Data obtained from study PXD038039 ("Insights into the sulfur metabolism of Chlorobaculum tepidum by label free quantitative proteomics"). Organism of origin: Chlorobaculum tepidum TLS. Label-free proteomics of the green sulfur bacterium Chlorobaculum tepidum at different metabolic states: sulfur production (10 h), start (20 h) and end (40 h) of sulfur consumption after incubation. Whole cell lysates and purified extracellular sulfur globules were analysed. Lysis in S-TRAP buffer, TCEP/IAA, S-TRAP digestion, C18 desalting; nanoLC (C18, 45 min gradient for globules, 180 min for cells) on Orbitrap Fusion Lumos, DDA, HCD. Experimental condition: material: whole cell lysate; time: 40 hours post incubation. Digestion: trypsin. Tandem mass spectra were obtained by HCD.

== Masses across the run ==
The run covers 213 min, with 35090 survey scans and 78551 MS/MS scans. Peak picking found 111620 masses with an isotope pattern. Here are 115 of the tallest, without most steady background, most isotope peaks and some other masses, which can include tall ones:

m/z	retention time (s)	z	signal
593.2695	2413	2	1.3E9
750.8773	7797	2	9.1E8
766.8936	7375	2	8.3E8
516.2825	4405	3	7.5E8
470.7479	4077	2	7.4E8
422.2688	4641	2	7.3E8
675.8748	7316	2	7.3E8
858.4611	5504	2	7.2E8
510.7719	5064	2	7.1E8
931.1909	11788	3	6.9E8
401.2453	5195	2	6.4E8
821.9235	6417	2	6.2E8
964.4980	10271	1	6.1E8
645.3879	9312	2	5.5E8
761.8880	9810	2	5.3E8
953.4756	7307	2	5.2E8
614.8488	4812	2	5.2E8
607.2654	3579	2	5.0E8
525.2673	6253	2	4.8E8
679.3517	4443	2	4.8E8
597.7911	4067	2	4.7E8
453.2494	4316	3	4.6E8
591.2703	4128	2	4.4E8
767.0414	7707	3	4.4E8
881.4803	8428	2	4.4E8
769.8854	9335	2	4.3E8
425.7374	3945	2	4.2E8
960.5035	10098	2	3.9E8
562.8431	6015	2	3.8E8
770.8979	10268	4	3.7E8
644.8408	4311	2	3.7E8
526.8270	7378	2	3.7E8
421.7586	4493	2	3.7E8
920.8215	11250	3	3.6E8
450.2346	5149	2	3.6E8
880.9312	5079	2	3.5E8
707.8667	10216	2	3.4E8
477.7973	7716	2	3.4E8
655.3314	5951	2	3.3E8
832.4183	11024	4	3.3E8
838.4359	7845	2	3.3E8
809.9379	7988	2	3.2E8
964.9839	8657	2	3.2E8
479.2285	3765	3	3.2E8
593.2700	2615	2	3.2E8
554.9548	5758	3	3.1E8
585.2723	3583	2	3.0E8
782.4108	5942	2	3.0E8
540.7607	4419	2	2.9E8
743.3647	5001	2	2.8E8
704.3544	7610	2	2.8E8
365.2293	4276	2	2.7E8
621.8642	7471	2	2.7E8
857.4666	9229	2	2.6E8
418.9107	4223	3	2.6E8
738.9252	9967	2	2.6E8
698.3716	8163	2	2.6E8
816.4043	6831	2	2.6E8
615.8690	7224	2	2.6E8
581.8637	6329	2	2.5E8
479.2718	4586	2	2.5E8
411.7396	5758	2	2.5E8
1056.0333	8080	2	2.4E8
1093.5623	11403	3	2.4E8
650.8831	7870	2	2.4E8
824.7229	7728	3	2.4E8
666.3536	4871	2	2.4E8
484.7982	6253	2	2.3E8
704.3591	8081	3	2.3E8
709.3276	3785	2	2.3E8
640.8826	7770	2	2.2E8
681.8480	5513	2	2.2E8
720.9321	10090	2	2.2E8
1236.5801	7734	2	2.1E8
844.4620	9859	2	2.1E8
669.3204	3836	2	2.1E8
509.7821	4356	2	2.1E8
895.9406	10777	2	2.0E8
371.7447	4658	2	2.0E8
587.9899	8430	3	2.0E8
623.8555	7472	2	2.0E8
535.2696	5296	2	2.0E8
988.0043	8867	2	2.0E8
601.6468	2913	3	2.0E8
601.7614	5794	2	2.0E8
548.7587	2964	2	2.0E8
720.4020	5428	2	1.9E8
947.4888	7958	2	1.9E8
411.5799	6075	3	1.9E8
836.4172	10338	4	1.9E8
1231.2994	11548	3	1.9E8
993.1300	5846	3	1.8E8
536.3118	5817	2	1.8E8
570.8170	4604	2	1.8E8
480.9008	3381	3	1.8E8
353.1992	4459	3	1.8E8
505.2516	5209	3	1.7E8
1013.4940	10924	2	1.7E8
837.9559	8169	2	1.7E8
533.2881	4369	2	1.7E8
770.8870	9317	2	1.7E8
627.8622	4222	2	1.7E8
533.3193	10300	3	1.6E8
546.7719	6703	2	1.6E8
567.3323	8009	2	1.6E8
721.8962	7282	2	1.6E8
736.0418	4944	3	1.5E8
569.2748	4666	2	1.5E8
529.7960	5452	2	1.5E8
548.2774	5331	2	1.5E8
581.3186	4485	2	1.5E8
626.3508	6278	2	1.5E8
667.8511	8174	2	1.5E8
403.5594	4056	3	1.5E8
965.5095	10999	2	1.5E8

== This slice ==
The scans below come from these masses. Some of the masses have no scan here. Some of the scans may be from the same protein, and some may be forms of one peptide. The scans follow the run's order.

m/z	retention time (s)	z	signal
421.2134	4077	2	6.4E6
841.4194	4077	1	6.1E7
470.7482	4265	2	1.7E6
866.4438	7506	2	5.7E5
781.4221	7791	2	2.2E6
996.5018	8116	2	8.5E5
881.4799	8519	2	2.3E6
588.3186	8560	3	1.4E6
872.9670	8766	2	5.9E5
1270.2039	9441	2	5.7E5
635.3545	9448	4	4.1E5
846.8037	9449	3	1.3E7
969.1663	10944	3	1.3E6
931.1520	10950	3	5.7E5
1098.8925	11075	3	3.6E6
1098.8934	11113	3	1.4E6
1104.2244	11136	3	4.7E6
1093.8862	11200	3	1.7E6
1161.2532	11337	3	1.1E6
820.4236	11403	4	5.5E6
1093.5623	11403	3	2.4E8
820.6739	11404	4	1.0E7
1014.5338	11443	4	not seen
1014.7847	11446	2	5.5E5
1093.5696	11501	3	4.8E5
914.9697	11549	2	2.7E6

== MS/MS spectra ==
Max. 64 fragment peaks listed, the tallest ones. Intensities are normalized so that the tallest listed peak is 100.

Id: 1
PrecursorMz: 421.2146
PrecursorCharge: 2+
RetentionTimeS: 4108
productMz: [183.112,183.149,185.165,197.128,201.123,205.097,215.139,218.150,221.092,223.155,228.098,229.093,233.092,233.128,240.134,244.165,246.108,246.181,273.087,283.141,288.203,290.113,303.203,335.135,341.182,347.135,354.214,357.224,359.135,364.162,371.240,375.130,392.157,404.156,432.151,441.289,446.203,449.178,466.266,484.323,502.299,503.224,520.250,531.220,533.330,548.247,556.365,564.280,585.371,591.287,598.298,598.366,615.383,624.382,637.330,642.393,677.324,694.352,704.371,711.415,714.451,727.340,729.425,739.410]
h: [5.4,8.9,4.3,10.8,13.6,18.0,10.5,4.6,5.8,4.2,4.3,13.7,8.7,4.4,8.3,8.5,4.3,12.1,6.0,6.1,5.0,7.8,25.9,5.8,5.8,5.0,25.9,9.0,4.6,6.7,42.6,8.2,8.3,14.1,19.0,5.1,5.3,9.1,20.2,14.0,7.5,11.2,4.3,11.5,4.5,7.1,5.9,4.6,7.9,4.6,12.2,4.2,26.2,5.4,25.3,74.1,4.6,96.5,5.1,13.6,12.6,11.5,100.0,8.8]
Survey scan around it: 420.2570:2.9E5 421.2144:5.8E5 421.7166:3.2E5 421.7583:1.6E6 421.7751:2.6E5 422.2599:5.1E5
Marked peaks:
246.181 → y2 +VK
303.203 → y3 +G
466.266 → y4 +Y
637.330 → y6 +GN
694.352 → y7 +G
205.097 → b2 +FG
677.324 → y7-NH3
359.135 → b4-NH3
229.093 → int GGN
335.135 → int GNY
392.157 → int GGNY
Candidate: FGGNYGVK (prob. 99%)

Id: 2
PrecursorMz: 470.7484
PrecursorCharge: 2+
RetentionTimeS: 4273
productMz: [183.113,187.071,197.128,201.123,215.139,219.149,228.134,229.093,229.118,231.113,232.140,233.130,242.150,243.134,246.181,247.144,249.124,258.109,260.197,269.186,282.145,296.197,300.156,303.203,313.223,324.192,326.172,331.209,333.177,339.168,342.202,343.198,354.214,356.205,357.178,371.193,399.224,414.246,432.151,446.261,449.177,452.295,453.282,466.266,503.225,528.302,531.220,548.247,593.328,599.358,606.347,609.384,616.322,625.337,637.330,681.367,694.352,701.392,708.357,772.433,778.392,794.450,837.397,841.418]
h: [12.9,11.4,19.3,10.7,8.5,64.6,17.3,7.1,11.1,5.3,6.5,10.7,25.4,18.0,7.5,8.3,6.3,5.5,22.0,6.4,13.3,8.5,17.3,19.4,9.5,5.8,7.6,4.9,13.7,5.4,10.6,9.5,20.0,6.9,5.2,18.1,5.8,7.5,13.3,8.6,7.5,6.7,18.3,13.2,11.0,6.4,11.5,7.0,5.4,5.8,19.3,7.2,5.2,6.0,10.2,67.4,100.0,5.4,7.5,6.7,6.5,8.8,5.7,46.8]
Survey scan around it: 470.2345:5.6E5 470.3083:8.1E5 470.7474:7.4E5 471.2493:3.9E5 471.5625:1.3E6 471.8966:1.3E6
Relative to scan 1, this peptide measures about 99.07 Da heavier. The peaks in common include that scan's y2, y3, y4, y6 and y7.
Marked peaks:
246.181 → y2 +VK
303.203 → y3 +G
466.266 → y4 +Y
637.330 → y6 +GN
694.352 → y7 +G
841.418 → y8 +F
247.144 → b2 +VF
282.145 → y5-NH3²⁺
339.168 → y7-NH3²⁺
219.149 → a2
229.093 → int GGN
Candidate: VFGGNYGVK (prob. 99%)

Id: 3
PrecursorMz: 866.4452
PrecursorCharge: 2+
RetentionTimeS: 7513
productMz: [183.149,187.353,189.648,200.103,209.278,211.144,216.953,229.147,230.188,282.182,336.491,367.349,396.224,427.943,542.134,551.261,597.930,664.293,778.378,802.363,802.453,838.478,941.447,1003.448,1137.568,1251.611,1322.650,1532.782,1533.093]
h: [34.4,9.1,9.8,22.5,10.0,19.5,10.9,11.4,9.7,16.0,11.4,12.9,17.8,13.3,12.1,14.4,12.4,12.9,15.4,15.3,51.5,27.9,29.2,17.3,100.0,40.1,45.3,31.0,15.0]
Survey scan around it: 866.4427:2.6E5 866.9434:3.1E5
Marked peaks:
551.261 → y4
778.378 → y6 +NI
941.447 → y7 +Y
1137.568 → y9 +PV
1251.611 → y10 +N
1322.650 → y11 +A
1532.782 → y13 +PL
200.103 → b2 +AQ
183.149 → int PL-CO
211.144 → int PL
282.182 → int PLA
396.224 → int PLAN
Candidate: AQPLANPVYNINFDR (prob. 99%)

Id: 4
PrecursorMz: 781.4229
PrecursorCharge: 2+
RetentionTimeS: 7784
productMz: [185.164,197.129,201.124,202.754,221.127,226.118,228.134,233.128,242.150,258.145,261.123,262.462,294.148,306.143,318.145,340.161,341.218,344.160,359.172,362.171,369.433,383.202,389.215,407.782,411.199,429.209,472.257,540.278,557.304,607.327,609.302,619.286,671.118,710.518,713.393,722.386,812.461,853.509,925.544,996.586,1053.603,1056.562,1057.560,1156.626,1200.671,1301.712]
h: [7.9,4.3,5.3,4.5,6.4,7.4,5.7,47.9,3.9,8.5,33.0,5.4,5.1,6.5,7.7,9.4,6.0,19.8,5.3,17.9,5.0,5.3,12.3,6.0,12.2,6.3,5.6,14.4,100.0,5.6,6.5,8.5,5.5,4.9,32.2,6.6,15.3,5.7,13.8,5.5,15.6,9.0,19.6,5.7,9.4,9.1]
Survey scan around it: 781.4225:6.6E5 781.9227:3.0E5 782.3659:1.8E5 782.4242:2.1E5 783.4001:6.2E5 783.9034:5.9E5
Marked peaks:
389.215 → y4
557.304 → y6 +PA
713.393 → y8 +GV
812.461 → y9 +V
925.544 → y10 +L
996.586 → y11 +A
1053.603 → y12 +G
1200.671 → y13 +F
1301.712 → y14 +T
261.123 → b2 +PY
362.171 → b3 +T
201.124 → y2-NH3
540.278 → y6-NH3
344.160 → b3-H2O
619.286 → b6-H2O
233.128 → a2
197.129 → int VP
226.118 → int PAG
242.150 → int GAL
306.143 → int TFG
340.161 → int PAGN
341.218 → int GALV
411.199 → int PAGNA
Candidate: PYTFGALVGVPAGNAK (prob. 99%)

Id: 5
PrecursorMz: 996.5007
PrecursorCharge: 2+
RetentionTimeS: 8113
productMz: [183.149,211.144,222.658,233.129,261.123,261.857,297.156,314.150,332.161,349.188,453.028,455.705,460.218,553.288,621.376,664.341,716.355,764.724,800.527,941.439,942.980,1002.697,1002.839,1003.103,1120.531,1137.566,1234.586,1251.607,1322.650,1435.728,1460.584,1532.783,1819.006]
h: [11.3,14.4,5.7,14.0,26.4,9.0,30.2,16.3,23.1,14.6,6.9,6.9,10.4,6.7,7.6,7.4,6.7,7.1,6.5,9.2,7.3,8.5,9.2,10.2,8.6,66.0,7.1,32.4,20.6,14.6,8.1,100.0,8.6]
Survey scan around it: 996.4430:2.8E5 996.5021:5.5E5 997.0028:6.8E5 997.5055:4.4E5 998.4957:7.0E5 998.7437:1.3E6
Against scan 3, the neutral mass is about 260.11 Da heavier. The peaks in common include scan 3's y7, y9, y10, y11 and y13. Moved by the same mass: that scan's b2 to 460.218 (b4 here).
Marked peaks:
664.341 → y5
941.439 → y7 +YN
1137.566 → y9 +PV
1251.607 → y10 +N
1322.650 → y11 +A
1435.728 → y12 +L
1532.783 → y13 +P
261.123 → b2 +YP
332.161 → b3 +A
460.218 → b4 +Q
1120.531 → y9-NH3
1234.586 → y10-NH3
314.150 → b3-H2O
233.129 → a2
183.149 → int PL-CO
211.144 → int PL
297.156 → int PAQ
Candidate: YPAQPLANPVYNINFDR (prob. 99%)

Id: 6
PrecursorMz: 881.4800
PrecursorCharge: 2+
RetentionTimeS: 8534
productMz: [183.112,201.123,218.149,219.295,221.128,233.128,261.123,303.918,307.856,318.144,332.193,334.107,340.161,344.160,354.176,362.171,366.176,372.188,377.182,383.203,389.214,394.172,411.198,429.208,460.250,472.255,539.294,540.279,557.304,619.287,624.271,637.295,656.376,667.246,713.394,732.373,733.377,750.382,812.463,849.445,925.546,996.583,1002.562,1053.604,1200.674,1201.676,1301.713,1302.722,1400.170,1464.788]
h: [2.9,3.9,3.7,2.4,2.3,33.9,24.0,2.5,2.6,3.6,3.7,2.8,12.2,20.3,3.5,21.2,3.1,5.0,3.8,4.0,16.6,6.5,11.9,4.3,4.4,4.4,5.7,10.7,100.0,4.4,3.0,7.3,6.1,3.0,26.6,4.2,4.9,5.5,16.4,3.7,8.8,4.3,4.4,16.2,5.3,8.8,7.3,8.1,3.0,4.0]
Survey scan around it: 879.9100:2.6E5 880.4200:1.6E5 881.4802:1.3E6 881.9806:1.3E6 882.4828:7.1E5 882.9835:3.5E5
Compared with scan 4, the neutral mass is about 200.11 Da heavier. Shared peaks include scan 4's y6, y8, y9, y10, y11, y12, y13 and y14.
Marked peaks:
218.149 → y2 +AK
332.193 → y3 +N
389.214 → y4 +G
460.250 → y5 +A
557.304 → y6 +P
656.376 → y7 +V
713.394 → y8 +G
812.463 → y9 +V
925.546 → y10 +L
996.583 → y11 +A
1053.604 → y12 +G
1200.674 → y13 +F
1301.713 → y14 +T
1464.788 → y15 +Y
201.123 → b2 +VT
372.188 → y4-NH3
540.279 → y6-NH3
183.112 → b2-H2O
233.128 → int PY-CO
261.123 → int PY
340.161 → int PAGN
344.160 → int TPY-H2O
362.171 → int TPY
377.182 → int TFGA
411.198 → int PAGNA
637.295 → int PYTFGA
1302.722 → y14 13C
Candidate: VTPYTFGALVGVPAGNAK (prob. 99%)

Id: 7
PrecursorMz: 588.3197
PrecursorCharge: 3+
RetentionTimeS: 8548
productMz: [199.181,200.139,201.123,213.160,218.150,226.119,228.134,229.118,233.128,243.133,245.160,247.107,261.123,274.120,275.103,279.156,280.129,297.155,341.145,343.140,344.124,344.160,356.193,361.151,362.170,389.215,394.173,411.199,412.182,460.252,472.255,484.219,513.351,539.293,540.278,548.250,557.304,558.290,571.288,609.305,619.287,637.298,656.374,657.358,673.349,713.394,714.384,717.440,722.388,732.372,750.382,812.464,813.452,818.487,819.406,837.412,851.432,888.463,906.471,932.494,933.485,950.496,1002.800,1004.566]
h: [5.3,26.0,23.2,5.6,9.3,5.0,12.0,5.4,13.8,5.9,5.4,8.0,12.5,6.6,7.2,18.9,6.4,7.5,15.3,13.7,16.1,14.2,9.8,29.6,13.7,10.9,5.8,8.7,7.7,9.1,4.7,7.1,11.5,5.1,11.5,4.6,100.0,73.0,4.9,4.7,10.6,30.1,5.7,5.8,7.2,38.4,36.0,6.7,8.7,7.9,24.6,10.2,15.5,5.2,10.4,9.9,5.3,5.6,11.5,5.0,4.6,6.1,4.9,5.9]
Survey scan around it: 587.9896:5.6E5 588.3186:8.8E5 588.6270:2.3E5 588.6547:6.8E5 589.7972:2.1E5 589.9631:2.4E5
Marked peaks:
218.150 → y2 +AK
389.215 → y4 +GN
460.252 → y5 +A
557.304 → y6 +P
279.156 → y6²⁺
656.374 → y7 +V
713.394 → y8 +G
812.464 → y9 +V
201.123 → b2 +VT
837.412 → b8
950.496 → b9 +L
200.139 → y2-H2O
540.278 → y6-NH3
819.406 → b8-H2O
932.494 → b9-H2O
226.119 → int PAG
344.160 → int TPY-H2O
362.170 → int TPY
411.199 → int PAGNA
637.298 → int PYTFGA
Candidate: VTPYTFGALVGVPAGNAK picked at isotope +1 (prob. 80%)

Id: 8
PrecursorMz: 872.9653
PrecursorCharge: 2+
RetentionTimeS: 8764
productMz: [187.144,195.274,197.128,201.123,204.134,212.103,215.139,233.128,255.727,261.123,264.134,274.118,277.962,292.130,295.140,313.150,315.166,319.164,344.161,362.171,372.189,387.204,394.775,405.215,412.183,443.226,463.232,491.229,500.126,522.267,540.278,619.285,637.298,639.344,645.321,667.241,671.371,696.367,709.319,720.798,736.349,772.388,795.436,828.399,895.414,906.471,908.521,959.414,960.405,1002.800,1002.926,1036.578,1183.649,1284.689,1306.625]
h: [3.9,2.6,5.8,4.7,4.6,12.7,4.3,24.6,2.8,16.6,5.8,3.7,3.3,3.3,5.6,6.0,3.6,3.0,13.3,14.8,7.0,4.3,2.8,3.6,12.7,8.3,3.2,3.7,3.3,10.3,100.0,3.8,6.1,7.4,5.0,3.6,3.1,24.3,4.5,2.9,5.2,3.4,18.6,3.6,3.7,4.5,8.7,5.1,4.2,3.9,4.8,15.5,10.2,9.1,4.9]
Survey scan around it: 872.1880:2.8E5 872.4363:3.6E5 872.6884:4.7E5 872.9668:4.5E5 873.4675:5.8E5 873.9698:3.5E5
Compared with scan 6, the neutral mass is about 17.03 Da lighter. Recurring here: scan 6's b2. Moved by the same mass: scan 6's y3 to 315.166, y4 to 372.189, y5 to 443.226, y6 to 540.278, y7 to 639.344.
Marked peaks:
315.166 → y3 +N[Ammonia-loss]AK
372.189 → y4 +G
443.226 → y5 +A
540.278 → y6 +P
639.344 → y7 +V
696.367 → y8 +G
795.436 → y9 +V
908.521 → y10 +L
1036.578 → y12 +GA
1183.649 → y13 +F
1284.689 → y14 +T
201.123 → b2 +VT
197.128 → int VP
233.128 → int PY-CO
261.123 → int PY
344.161 → int TPY-H2O
362.171 → int TPY
637.298 → int PYTFGA
Candidate: VTPYTFGALVGVPAGN[Ammonia-loss]AK (prob. 75%)

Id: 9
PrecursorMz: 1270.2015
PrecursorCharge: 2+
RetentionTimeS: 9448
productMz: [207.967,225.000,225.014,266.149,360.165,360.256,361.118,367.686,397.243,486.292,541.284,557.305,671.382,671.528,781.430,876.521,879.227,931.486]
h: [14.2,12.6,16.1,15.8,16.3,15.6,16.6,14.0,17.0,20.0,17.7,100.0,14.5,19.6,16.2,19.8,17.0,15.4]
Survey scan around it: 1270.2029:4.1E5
Marked peaks:
557.305 → y6
781.430 → y16²⁺
486.292 → b5
876.521 → b8 +YKV
397.243 → b4-H2O
Candidate: VTTLAYKVTPYTFGALVGVPAGNAK picked at isotope +1 (prob. 60%)

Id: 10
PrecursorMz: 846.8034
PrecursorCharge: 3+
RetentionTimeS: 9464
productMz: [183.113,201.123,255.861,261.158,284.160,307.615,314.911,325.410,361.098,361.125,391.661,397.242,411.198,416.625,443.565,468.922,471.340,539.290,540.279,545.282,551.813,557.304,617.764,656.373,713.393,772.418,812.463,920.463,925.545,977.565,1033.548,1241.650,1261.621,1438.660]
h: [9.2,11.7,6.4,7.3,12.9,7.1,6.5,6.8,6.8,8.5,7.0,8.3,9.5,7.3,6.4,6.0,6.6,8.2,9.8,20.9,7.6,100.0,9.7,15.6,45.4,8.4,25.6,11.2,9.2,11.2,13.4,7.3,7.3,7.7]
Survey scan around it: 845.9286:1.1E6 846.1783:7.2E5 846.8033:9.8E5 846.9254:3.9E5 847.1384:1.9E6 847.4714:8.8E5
Relative to scan 6, the neutral mass is about 776.44 Da heavier. The peaks in common include that scan's b2, y6, y7, y8, y9 and y10.
Marked peaks:
557.304 → y6
656.373 → y7 +V
713.393 → y8 +G
812.463 → y9 +V
925.545 → y10 +L
201.123 → b2 +VT
977.565 → b9
540.279 → y6-NH3
772.418 → y16-H2O²⁺
183.113 → b2-H2O
284.160 → b3-H2O
397.242 → b4-H2O
411.198 → int PAGNA
Candidate: VTTLAYKVTPYTFGALVGVPAGNAK (prob. 90%)

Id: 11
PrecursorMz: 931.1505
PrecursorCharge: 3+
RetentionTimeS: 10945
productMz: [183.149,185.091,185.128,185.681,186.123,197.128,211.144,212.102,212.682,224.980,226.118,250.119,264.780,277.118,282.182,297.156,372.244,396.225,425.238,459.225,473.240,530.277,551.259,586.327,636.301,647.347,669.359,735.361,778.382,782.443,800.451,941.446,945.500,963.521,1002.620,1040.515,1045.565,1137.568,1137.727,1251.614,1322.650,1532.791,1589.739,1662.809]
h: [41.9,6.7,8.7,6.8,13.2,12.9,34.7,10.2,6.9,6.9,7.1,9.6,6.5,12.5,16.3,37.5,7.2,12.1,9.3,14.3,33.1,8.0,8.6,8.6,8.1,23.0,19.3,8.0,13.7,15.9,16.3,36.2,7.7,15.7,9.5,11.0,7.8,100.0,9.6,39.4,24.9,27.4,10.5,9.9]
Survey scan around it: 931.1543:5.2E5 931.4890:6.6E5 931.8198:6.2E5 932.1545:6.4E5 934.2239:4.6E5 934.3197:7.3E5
Against scan 5, the neutral mass is about 799.44 Da heavier. The peaks in common include scan 5's y7, y9, y10, y11 and y13.
Marked peaks:
551.259 → y4
778.382 → y6 +NI
941.446 → y7 +Y
1040.515 → y8 +V
1137.568 → y9 +P
1251.614 → y10 +N
1322.650 → y11 +A
1532.791 → y13 +PL
211.144 → b2 +PI
473.240 → b4 +FD
586.327 → b5 +L
800.451 → b7 +TL
963.521 → b8 +Y
669.359 → b6-H2O
782.443 → b7-H2O
945.500 → b8-H2O
183.149 → a2
185.128 → int LA
197.128 → int PV
212.102 → int NP
226.118 → int QP
282.182 → int PLA
297.156 → int PAQ
396.225 → int PLAN
Candidate: PIFDLTLYPAQPLANPVYNINFDR (prob. 99%)

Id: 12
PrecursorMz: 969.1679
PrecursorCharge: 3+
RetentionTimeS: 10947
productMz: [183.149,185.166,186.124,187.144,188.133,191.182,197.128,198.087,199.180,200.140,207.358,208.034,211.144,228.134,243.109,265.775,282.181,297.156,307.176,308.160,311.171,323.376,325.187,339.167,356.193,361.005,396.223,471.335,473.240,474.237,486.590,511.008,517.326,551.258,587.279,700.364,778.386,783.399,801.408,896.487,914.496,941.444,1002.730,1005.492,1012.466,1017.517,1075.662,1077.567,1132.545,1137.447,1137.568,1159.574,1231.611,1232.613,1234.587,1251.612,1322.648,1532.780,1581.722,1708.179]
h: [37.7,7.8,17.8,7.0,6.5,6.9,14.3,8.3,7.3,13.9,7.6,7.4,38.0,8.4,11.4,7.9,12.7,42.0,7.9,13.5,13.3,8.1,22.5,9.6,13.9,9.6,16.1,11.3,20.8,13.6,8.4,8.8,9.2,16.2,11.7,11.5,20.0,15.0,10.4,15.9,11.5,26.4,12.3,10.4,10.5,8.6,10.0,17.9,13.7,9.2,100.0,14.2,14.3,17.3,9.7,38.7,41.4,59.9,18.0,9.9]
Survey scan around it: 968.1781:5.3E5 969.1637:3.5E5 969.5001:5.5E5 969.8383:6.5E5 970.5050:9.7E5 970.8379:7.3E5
Relative to scan 11, the neutral mass is about 114.05 Da heavier. The peaks in common include scan 11's y4, y6, y7, y9, y10, y11 and y13. Shifted by that mass: scan 11's b4 to 587.279 (b5 here), b5 to 700.364 (b6 here), b7 to 914.496 (b8 here), b8 to 1077.567 (b9 here).
Marked peaks:
551.258 → y4
778.386 → y6 +NI
941.444 → y7 +Y
1137.568 → y9 +PV
1251.612 → y10 +N
1322.648 → y11 +A
1532.780 → y13 +PL
325.187 → b3 +NPI
587.279 → b5 +FD
700.364 → b6 +L
801.408 → b7 +T
914.496 → b8 +L
1077.567 → b9 +Y
1234.587 → y10-NH3
307.176 → b3-H2O
308.160 → b3-NH3
783.399 → b7-H2O
896.487 → b8-H2O
183.149 → int PI-CO
197.128 → int PV
200.140 → int NI-CO
211.144 → int PI
228.134 → int NI
282.181 → int PLA
297.156 → int PAQ
311.171 → int NPV
396.223 → int PLAN
473.240 → int PIFD
474.237 → int NPVY
Candidate: NPIFDLTLYPAQPLANPVYNINFDR (prob. 99%)

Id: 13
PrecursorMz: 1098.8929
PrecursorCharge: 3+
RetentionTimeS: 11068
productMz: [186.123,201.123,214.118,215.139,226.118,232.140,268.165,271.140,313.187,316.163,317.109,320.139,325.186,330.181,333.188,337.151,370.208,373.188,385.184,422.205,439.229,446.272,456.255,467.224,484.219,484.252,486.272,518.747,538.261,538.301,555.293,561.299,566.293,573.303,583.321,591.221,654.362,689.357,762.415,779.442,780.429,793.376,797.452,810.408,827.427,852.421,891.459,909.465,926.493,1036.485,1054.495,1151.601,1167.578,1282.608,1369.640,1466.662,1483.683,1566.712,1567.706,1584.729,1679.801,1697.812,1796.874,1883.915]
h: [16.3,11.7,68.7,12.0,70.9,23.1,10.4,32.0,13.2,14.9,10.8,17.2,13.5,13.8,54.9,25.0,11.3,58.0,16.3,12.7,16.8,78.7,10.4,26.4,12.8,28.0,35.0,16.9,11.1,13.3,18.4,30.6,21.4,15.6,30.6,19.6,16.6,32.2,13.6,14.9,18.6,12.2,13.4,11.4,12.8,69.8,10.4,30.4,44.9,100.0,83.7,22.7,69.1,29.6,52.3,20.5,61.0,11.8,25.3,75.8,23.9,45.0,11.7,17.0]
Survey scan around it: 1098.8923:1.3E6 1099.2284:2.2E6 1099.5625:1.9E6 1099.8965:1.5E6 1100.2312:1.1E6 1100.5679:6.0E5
Marked peaks:
232.140 → y2 +GR
333.188 → y3 +T
446.272 → y4 +I
561.299 → y5 +D
689.357 → y6 +Q
852.421 → y7 +Y
1054.495 → y8 +W[Oxidation]
1167.578 → y9 +I
1282.608 → y10 +D
1369.640 → y11 +S
1483.683 → y12 +N
1584.729 → y13 +T
1697.812 → y14 +L
1796.874 → y15 +V
1883.915 → y16 +S
214.118 → b2 +VN
313.187 → b3 +V
370.208 → b4 +G
484.252 → b5 +N
583.321 → b6 +V
797.452 → b8 +TL
926.493 → b9 +E
1151.601 → b11 +PQ
316.163 → y3-NH3
1036.485 → y8-H2O
518.747 → y8-H2O²⁺
1466.662 → y12-NH3
1566.712 → y13-H2O
1567.706 → y13-NH3
1679.801 → y14-H2O
467.224 → b5-NH3
566.293 → b6-NH3
779.442 → b8-H2O
780.429 → b8-NH3
909.465 → b9-NH3
186.123 → a2
456.255 → a5
201.123 → int VT
215.139 → int TL
226.118 → int PQ
271.140 → int NVG
317.109 → int NSD
373.188 → int PQF
385.184 → int NVGN
486.272 → int PQFL
573.303 → int PQFLS
Candidate: VNVGNVTLEPQFLSVLTNSDIW[Oxidation]YQDITGR (prob. 90%)

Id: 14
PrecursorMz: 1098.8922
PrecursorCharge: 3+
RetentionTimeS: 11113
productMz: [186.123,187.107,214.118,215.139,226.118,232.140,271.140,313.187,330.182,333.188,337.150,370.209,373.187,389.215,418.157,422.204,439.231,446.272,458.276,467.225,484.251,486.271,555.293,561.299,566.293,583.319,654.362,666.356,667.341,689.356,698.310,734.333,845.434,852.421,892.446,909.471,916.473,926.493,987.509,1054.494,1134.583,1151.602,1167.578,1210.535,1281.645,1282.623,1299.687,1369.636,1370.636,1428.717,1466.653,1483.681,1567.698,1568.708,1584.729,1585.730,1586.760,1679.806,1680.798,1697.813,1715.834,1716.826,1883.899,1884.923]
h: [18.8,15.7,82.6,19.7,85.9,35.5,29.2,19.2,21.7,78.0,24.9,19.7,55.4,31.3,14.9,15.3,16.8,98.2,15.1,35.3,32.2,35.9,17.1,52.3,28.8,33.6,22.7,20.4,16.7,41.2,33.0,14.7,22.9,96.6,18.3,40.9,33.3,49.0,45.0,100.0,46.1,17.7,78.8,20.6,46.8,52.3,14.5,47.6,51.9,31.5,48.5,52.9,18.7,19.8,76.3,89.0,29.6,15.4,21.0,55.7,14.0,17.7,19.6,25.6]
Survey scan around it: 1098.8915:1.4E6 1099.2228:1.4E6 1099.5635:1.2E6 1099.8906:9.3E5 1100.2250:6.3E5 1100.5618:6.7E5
The same precursor as scan 13. The peaks in common include scan 13's y7, y8, y9, y11, y12, y13, y14 and y16.
Marked peaks:
232.140 → y2 +GR
333.188 → y3 +T
446.272 → y4 +I
561.299 → y5 +D
689.356 → y6 +Q
852.421 → y7 +Y
1054.494 → y8 +W[Oxidation]
1167.578 → y9 +I
1369.636 → y11 +SD
1483.681 → y12 +N
1584.729 → y13 +T
1697.813 → y14 +L
1883.899 → y16 +SV
214.118 → b2 +VN
313.187 → b3 +V
370.209 → b4 +G
484.251 → b5 +N
583.319 → b6 +V
926.493 → b9 +TLE
1151.602 → b11 +PQ
1466.653 → y12-NH3
1567.698 → y13-NH3
1679.806 → y14-H2O
1680.798 → y14-NH3
467.225 → b5-NH3
566.293 → b6-NH3
666.356 → b7-H2O
667.341 → b7-NH3
909.471 → b9-NH3
1134.583 → b11-NH3
1281.645 → b12-NH3
186.123 → a2
187.107 → int SV
215.139 → int TL
226.118 → int PQ
271.140 → int NVG
373.187 → int PQF
418.157 → int TNSD
486.271 → int PQFL
1370.636 → y11 13C
1568.708 → y13-NH3 13C
1585.730 → y13 13C
Candidate: VNVGNVTLEPQFLSVLTNSDIW[Oxidation]YQDITGR (prob. 90%)

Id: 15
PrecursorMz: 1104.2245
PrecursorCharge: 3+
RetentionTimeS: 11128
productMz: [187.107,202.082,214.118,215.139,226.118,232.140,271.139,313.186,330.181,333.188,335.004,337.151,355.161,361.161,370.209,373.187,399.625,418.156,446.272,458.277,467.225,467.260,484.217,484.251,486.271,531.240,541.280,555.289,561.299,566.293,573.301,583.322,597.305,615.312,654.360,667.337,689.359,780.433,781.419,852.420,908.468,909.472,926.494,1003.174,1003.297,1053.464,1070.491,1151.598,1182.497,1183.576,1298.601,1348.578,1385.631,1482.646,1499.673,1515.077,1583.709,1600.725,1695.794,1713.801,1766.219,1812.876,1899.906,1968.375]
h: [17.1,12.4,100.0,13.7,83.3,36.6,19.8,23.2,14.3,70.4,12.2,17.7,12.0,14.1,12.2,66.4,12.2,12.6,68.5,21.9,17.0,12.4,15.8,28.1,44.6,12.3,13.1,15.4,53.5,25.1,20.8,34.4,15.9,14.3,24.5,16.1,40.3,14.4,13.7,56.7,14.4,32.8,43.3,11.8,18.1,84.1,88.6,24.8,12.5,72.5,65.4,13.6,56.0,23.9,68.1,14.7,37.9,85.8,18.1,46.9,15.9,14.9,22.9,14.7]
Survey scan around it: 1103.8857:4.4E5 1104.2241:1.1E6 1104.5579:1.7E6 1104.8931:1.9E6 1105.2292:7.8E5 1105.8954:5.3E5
Compared with scan 13, this peptide measures about 15.99 Da heavier. The peaks in common include that scan's b9, b11, y2, y3, y4, y5, y6 and y7. Shifted by that mass: that scan's y8 to 1070.491, y9 to 1183.576, y10 to 1298.601, y11 to 1385.631, y12 to 1499.673.
Marked peaks:
232.140 → y2 +GR
333.188 → y3 +T
446.272 → y4 +I
561.299 → y5 +D
689.359 → y6 +Q
852.420 → y7 +Y
1070.491 → y8 +W[Dioxidation]
1183.576 → y9 +I
1298.601 → y10 +D
1385.631 → y11 +S
1499.673 → y12 +N
1600.725 → y13 +T
1713.801 → y14 +L
1812.876 → y15 +V
1899.906 → y16 +S
214.118 → b2 +VN
313.186 → b3 +V
370.209 → b4 +G
484.251 → b5 +N
583.322 → b6 +V
926.494 → b9 +TLE
1151.598 → b11 +PQ
1053.464 → y8-NH3
1482.646 → y12-NH3
1583.709 → y13-NH3
1695.794 → y14-H2O
467.225 → b5-NH3
566.293 → b6-NH3
667.337 → b7-NH3
780.433 → b8-NH3
909.472 → b9-NH3
187.107 → int SV
202.082 → int NS
215.139 → int TL
226.118 → int PQ
271.139 → int NVG
337.151 → int EPQ-H2O
355.161 → int EPQ
373.187 → int PQF
418.156 → int TNSD
486.271 → int PQFL
573.301 → int PQFLS
Candidate: VNVGNVTLEPQFLSVLTNSDIW[Dioxidation]YQDITGR (prob. 90%)

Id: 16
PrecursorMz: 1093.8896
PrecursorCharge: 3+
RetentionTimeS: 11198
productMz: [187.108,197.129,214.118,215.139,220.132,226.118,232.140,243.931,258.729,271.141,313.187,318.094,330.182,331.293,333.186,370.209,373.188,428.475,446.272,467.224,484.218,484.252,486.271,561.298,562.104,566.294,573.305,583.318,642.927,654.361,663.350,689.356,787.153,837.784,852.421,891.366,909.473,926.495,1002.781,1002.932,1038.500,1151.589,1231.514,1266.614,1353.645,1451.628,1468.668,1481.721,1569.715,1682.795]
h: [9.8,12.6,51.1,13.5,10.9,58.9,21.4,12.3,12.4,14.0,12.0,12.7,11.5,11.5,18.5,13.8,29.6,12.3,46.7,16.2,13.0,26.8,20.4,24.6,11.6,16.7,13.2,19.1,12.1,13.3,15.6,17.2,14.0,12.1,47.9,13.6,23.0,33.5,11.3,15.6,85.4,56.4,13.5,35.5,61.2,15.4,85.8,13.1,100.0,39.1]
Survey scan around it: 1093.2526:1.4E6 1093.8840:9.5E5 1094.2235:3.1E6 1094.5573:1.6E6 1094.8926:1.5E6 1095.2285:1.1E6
Against scan 14, the neutral mass is about 15.01 Da lighter. Recurring here: that scan's b6, b9, y2, y3, y4, y5, y6 and y7. Shifted by that mass: that scan's y12 to 1468.668, y13 to 1569.715, y14 to 1682.795.
Marked peaks:
232.140 → y2 +GR
333.186 → y3 +T
446.272 → y4 +I
561.298 → y5 +D
689.356 → y6 +Q
852.421 → y7 +Y
1038.500 → y8 +W
1266.614 → y10 +DI
1353.645 → y11 +S
1468.668 → y12 +N[Deamidated]
1569.715 → y13 +T
1682.795 → y14 +L
214.118 → b2 +VN
313.187 → b3 +V
370.209 → b4 +G
484.252 → b5 +N
583.318 → b6 +V
926.495 → b9 +TLE
467.224 → b5-NH3
566.294 → b6-NH3
909.473 → b9-NH3
187.108 → int SV
197.129 → int TL-H2O
215.139 → int TL
226.118 → int PQ
271.141 → int NVG
318.094 → int N[Deamidated]SD
373.188 → int PQF
486.271 → int PQFL
573.305 → int PQFLS
Candidate: VNVGNVTLEPQFLSVLTN[Deamidated]SDIWYQDITGR (prob. 99%)

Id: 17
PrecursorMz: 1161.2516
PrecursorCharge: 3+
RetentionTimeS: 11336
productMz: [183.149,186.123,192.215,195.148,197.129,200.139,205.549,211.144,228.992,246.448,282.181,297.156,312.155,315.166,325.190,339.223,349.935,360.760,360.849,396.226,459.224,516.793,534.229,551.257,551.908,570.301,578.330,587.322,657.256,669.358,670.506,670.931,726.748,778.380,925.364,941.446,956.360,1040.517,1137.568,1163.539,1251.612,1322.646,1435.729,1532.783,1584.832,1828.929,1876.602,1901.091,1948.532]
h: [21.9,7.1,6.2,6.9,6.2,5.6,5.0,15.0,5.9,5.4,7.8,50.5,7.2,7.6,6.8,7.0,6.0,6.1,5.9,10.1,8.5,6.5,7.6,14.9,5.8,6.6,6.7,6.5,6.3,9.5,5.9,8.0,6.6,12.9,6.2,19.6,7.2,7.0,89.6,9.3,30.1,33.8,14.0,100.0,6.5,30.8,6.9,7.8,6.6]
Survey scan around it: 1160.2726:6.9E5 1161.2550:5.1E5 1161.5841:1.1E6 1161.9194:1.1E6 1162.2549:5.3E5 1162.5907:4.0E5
Against scan 12, the neutral mass is about 576.25 Da heavier. Shared peaks include that scan's y4, y6, y7, y9, y10, y11 and y13. Shifted by that mass: scan 12's b5 to 1163.539 (b10 here).
Marked peaks:
551.257 → y4
778.380 → y6 +NI
941.446 → y7 +Y
1040.517 → y8 +V
1137.568 → y9 +P
1251.612 → y10 +N
1322.646 → y11 +A
1435.729 → y12 +L
1532.783 → y13 +P
1828.929 → y16 +PAQ
315.166 → b3 +LNS
1163.539 → b10
534.229 → y4-NH3
297.156 → b3-H2O
200.139 → a2
183.149 → int PI-CO
197.129 → int PV
211.144 → int PI
282.181 → int PLA
396.226 → int PLAN
578.330 → int PAQPLA
Candidate: LNSFDNPIFDLTLYPAQPLANPVYNINFDR (prob. 90%)

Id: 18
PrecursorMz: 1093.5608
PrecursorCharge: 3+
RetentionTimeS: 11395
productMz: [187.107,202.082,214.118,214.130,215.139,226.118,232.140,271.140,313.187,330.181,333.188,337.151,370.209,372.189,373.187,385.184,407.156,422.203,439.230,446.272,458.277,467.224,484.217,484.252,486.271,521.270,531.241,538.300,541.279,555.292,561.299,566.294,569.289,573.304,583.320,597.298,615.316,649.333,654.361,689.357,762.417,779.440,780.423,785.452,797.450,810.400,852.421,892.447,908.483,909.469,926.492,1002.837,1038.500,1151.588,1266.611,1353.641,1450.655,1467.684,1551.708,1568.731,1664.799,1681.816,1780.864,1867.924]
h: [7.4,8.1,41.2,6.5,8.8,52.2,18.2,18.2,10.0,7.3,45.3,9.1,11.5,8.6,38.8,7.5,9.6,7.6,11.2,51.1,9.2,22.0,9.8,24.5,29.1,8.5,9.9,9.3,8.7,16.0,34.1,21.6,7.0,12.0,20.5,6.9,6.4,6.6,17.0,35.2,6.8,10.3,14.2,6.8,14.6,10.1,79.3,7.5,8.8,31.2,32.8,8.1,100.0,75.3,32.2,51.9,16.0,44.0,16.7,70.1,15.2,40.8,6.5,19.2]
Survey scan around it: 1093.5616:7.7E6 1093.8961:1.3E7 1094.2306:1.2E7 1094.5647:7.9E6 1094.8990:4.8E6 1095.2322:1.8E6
Compared with scan 16, this peptide measures about 0.99 Da lighter. Recurring here: that scan's y3, y4, y5, y6, y7, y8, y10 and y11. Moved by the same mass: that scan's y12 to 1467.684, y13 to 1568.731, y14 to 1681.816.
Marked peaks:
232.140 → y2 +GR
333.188 → y3 +T
446.272 → y4 +I
561.299 → y5 +D
689.357 → y6 +Q
852.421 → y7 +Y
1038.500 → y8 +W
1266.611 → y10 +DI
1353.641 → y11 +S
1467.684 → y12 +N
1568.731 → y13 +T
1681.816 → y14 +L
1867.924 → y16 +SV
214.118 → b2 +VN
313.187 → b3 +V
370.209 → b4 +G
484.252 → b5 +N
583.320 → b6 +V
797.450 → b8 +TL
926.492 → b9 +E
214.130 → y2-H2O
1450.655 → y12-NH3
1551.708 → y13-NH3
1664.799 → y14-NH3
467.224 → b5-NH3
566.294 → b6-NH3
779.440 → b8-H2O
780.423 → b8-NH3
908.483 → b9-H2O
909.469 → b9-NH3
187.107 → int SV
202.082 → int NS
215.139 → int TL
226.118 → int PQ
271.140 → int NVG
372.189 → int GNVT
373.187 → int PQF
385.184 → int NVGN
407.156 → int YQD
486.271 → int PQFL
573.304 → int PQFLS
Candidate: VNVGNVTLEPQFLSVLTNSDIWYQDITGR (prob. 99%)

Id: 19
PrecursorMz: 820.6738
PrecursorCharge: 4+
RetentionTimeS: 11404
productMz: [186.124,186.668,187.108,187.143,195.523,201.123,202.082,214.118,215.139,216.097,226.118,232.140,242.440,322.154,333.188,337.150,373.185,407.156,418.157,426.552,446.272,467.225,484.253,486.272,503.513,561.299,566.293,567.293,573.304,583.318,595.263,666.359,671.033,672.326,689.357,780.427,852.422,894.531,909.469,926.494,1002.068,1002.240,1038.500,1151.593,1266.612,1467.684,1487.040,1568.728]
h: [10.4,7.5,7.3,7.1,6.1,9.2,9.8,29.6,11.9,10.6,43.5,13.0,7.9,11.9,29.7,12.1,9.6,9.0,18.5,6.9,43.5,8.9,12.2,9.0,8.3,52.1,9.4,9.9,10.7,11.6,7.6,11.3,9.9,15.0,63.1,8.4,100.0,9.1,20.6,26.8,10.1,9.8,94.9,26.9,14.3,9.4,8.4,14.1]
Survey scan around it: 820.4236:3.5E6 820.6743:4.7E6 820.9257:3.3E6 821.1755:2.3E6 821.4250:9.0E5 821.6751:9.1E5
Marked peaks:
232.140 → y2 +GR
333.188 → y3 +T
446.272 → y4 +I
561.299 → y5 +D
689.357 → y6 +Q
852.422 → y7 +Y
1038.500 → y8 +W
1266.612 → y10 +DI
1467.684 → y12 +NS
1568.728 → y13 +T
214.118 → b2 +VN
484.253 → b5 +VGN
583.318 → b6 +V
926.494 → b9 +TLE
672.326 → y6-NH3
567.293 → y9-H2O²⁺
467.225 → b5-NH3
566.293 → b6-NH3
666.359 → b7-H2O
780.427 → b8-NH3
909.469 → b9-NH3
186.124 → a2
187.108 → int SV
187.143 → int TL-CO
201.123 → int VT
202.082 → int NS
215.139 → int TL
216.097 → int TN
226.118 → int PQ
373.185 → int PQF
407.156 → int YQD
418.157 → int TNSD
486.272 → int PQFL
573.304 → int PQFLS
Candidate: VNVGNVTLEPQFLSVLTNSDIWYQDITGR picked at isotope +1 (prob. 99%)

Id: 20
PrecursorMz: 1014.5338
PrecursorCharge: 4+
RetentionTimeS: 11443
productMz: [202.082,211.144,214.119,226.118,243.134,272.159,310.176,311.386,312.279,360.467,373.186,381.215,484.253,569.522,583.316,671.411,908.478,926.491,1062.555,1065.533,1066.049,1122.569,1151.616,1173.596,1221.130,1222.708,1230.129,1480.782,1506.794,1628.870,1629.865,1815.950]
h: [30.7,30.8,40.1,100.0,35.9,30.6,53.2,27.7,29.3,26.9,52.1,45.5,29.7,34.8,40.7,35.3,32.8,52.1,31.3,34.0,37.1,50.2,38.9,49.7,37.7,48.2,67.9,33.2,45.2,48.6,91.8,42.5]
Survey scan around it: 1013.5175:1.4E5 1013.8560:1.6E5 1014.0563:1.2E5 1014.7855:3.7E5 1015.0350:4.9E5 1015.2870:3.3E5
Compared with scan 18, the neutral mass is about 776.45 Da heavier. Recurring here: scan 18's b2, b5, b6 and b9. Moved by the same mass: that scan's y4 to 1222.708 (y11 here), y7 to 1628.870 (y14 here).
Marked peaks:
310.176 → y2 +YK
381.215 → y3 +A
1222.708 → y11
1628.870 → y14 +YQD
1065.533 → y18²⁺
1122.569 → y19²⁺ +N
1629.865 → y28²⁺
214.119 → b2 +VN
484.253 → b5 +VGN
583.316 → b6 +V
926.491 → b9 +TLE
1151.616 → b11 +PQ
1221.130 → y21-NH3²⁺
908.478 → b9-H2O
1480.782 → b14-H2O
202.082 → int NS
226.118 → int PQ
243.134 → int LE
272.159 → int ITG
373.186 → int PQF
Candidate: VNVGNVTLEPQFLSVLTNSDIWYQDITGRVTTLAYK (prob. 90%)

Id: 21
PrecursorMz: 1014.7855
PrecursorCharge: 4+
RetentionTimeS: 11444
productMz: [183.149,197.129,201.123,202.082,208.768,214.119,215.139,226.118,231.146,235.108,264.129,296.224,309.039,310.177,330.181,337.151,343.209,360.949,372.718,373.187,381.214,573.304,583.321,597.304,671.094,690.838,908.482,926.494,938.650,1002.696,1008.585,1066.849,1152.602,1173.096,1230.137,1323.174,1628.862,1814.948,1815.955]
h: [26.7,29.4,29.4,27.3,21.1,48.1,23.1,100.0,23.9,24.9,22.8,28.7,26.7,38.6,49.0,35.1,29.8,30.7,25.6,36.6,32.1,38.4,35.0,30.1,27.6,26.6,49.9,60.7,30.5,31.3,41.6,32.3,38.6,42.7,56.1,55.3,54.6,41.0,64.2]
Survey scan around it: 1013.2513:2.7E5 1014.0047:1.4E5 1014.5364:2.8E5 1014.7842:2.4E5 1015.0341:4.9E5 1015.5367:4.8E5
Marked peaks:
310.177 → y2 +YK
381.214 → y3 +A
1008.585 → y9
1628.862 → y14
1814.948 → y15 +W
1173.096 → y20²⁺
214.119 → b2 +VN
583.321 → b6
926.494 → b9 +TLE
908.482 → b9-H2O
373.187 → int PQF
573.304 → int PQFLS
1815.955 → y15 13C
Candidate: VNVGNVTLEPQFLSVLTNSDIWYQDITGRVTTLAYK picked at isotope +1 (prob. 80%) / VNVGNVTLEPQFLSVLTN[Deamidated]SDIWYQDITGRVTTLAYK (prob. 5%)

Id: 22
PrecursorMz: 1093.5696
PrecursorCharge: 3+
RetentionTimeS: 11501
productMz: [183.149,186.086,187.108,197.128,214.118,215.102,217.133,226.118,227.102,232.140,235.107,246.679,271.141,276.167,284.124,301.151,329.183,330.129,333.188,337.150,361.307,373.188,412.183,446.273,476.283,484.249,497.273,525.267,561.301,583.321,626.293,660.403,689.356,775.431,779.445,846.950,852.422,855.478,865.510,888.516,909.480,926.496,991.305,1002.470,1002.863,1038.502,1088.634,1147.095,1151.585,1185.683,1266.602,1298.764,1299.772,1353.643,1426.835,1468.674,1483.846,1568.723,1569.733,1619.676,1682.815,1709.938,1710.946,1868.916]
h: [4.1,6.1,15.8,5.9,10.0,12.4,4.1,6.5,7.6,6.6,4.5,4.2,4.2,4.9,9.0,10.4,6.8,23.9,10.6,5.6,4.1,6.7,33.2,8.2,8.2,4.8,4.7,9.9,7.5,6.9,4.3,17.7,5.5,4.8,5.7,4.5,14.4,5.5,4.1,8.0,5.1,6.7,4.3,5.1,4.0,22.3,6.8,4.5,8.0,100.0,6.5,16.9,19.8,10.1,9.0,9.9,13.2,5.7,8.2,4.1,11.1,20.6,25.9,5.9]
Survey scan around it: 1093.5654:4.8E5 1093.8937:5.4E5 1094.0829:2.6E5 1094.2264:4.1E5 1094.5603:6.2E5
The same precursor as scan 18, but 2 min later. Shared peaks include scan 18's y4, y5, y6, y7, y8, y10, y11 and y13.
Marked peaks:
232.140 → y2 +GR
333.188 → y3 +T
446.273 → y4 +I
561.301 → y5 +D
689.356 → y6 +Q
852.422 → y7 +Y
1038.502 → y8 +W
1266.602 → y10 +DI
1353.643 → y11 +S
1568.723 → y13 +TN
214.118 → b2 +VN
484.249 → b5 +VGN
583.321 → b6 +V
926.496 → b9 +TLE
1710.946 → b16
779.445 → b8-H2O
271.141 → int NVG
329.183 → int LTN
373.188 → int PQF
1569.733 → y13 13C
Candidate: VNVGNVTLEPQFLSVLTNSDIWYQDITGR (prob. 90%)

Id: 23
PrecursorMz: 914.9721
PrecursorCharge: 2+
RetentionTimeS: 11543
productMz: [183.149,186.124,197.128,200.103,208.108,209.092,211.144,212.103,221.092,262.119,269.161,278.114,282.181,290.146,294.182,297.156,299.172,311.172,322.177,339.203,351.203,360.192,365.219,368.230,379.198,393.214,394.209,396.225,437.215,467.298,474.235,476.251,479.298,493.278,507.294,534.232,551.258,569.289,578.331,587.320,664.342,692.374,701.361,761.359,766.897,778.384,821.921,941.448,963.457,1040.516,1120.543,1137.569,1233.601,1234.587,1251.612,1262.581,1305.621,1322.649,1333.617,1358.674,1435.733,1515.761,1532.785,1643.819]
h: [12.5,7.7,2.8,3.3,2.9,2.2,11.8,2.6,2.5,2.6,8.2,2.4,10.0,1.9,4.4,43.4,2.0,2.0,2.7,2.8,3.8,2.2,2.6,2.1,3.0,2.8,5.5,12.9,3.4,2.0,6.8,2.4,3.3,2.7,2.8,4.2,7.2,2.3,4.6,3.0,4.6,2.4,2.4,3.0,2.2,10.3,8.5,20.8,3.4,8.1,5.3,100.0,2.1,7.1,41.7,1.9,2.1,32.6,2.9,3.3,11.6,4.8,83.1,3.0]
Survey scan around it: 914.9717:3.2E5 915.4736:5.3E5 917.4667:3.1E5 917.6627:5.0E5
Relative to scan 3, this peptide measures about 97.05 Da heavier. Recurring here: that scan's y4, y6, y7, y9, y10, y11 and y13. Shifted by that mass: that scan's b2 to 297.156 (b3 here).
Marked peaks:
290.146 → y2 +DR
437.215 → y3 +F
551.258 → y4 +N
664.342 → y5 +I
778.384 → y6 +N
941.448 → y7 +Y
1040.516 → y8 +V
1137.569 → y9 +P
569.289 → y9²⁺
1251.612 → y10 +N
1322.649 → y11 +A
1435.733 → y12 +L
1532.785 → y13 +P
766.897 → y13²⁺
297.156 → b3 +PAQ
394.209 → b4 +P
507.294 → b5 +L
578.331 → b6 +A
692.374 → b7 +N
534.232 → y4-NH3
761.359 → y6-NH3
1120.543 → y9-NH3
1233.601 → y10-H2O
1234.587 → y10-NH3
1305.621 → y11-NH3
1515.761 → y13-NH3
1643.819 → y14-NH3
821.921 → y14-H2O²⁺
269.161 → a3
479.298 → a5
183.149 → int PL-CO
197.128 → int PV
200.103 → int AQ
211.144 → int PL
212.103 → int NP
262.119 → int NF
278.114 → int YN
282.181 → int PLA
299.172 → int LAN
311.172 → int NPV
339.203 → int QPL
360.192 → int PVY
396.225 → int PLAN
474.235 → int NPVY
493.278 → int PLANP
587.320 → int PVYNI
701.361 → int PVYNIN
Candidate: PAQPLANPVYNINFDR (prob. 99%)

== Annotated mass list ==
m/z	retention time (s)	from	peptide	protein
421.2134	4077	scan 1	FGGNYGVK	Uncharacterized protein (Q8KBI3)
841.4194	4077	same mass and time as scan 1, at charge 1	FGGNYGVK	Uncharacterized protein (Q8KBI3)
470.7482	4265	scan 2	VFGGNYGVK	Uncharacterized protein (Q8KBI3)
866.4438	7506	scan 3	AQPLANPVYNINFDR	Uncharacterized protein (Q8KBI3)
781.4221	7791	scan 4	PYTFGALVGVPAGNAK	Uncharacterized protein (Q8KBI3)
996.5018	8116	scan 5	YPAQPLANPVYNINFDR	Uncharacterized protein (Q8KBI3)
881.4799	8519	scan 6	VTPYTFGALVGVPAGNAK	Uncharacterized protein (Q8KBI3)
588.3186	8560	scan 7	VTPYTFGALVGVPAGNAK picked at isotope +1 (uncertain)	Uncharacterized protein (Q8KBI3), if the peptide is right
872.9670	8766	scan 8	VTPYTFGALVGVPAGN[Ammonia-loss]AK (uncertain)	Uncharacterized protein (Q8KBI3), if the peptide is right
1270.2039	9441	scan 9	VTTLAYKVTPYTFGALVGVPAGNAK picked at isotope +1 (uncertain)	Uncharacterized protein (Q8KBI3), if the peptide is right
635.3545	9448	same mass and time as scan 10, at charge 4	VTTLAYKVTPYTFGALVGVPAGNAK	Uncharacterized protein (Q8KBI3)
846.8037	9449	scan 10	VTTLAYKVTPYTFGALVGVPAGNAK	Uncharacterized protein (Q8KBI3)
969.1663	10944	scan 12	NPIFDLTLYPAQPLANPVYNINFDR	Uncharacterized protein (Q8KBI3)
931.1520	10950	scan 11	PIFDLTLYPAQPLANPVYNINFDR	Uncharacterized protein (Q8KBI3)
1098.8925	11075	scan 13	VNVGNVTLEPQFLSVLTNSDIW[Oxidation]YQDITGR	Uncharacterized protein (Q8KBI3)
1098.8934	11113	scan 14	VNVGNVTLEPQFLSVLTNSDIW[Oxidation]YQDITGR	Uncharacterized protein (Q8KBI3)
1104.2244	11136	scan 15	VNVGNVTLEPQFLSVLTNSDIW[Dioxidation]YQDITGR	Uncharacterized protein (Q8KBI3)
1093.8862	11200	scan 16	VNVGNVTLEPQFLSVLTN[Deamidated]SDIWYQDITGR	Uncharacterized protein (Q8KBI3)
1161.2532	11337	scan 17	LNSFDNPIFDLTLYPAQPLANPVYNINFDR	Uncharacterized protein (Q8KBI3)
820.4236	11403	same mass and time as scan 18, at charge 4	VNVGNVTLEPQFLSVLTNSDIWYQDITGR	Uncharacterized protein (Q8KBI3)
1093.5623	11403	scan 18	VNVGNVTLEPQFLSVLTNSDIWYQDITGR	Uncharacterized protein (Q8KBI3)
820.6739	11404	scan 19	VNVGNVTLEPQFLSVLTNSDIWYQDITGR picked at isotope +1	Uncharacterized protein (Q8KBI3)
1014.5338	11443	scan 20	VNVGNVTLEPQFLSVLTNSDIWYQDITGRVTTLAYK	Uncharacterized protein (Q8KBI3)
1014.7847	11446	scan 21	VNVGNVTLEPQFLSVLTNSDIWYQDITGRVTTLAYK picked at isotope +1 (uncertain)	Uncharacterized protein (Q8KBI3)
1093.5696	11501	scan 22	VNVGNVTLEPQFLSVLTNSDIWYQDITGR	Uncharacterized protein (Q8KBI3)
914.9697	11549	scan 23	PAQPLANPVYNINFDR	Uncharacterized protein (Q8KBI3)

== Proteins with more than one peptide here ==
- Scans 1, 2, 3, 4, 5, 6, 10, 11, 12, 13, 14, 15, 16, 17, 18, 19, 20, 21, 22 and 23: 13 peptides of Uncharacterized protein (CT1804, Q8KBI3). These scans cover residues 141-179 and 220-273 of its 386 residues. Scans 7, 8 and 9 may belong here too.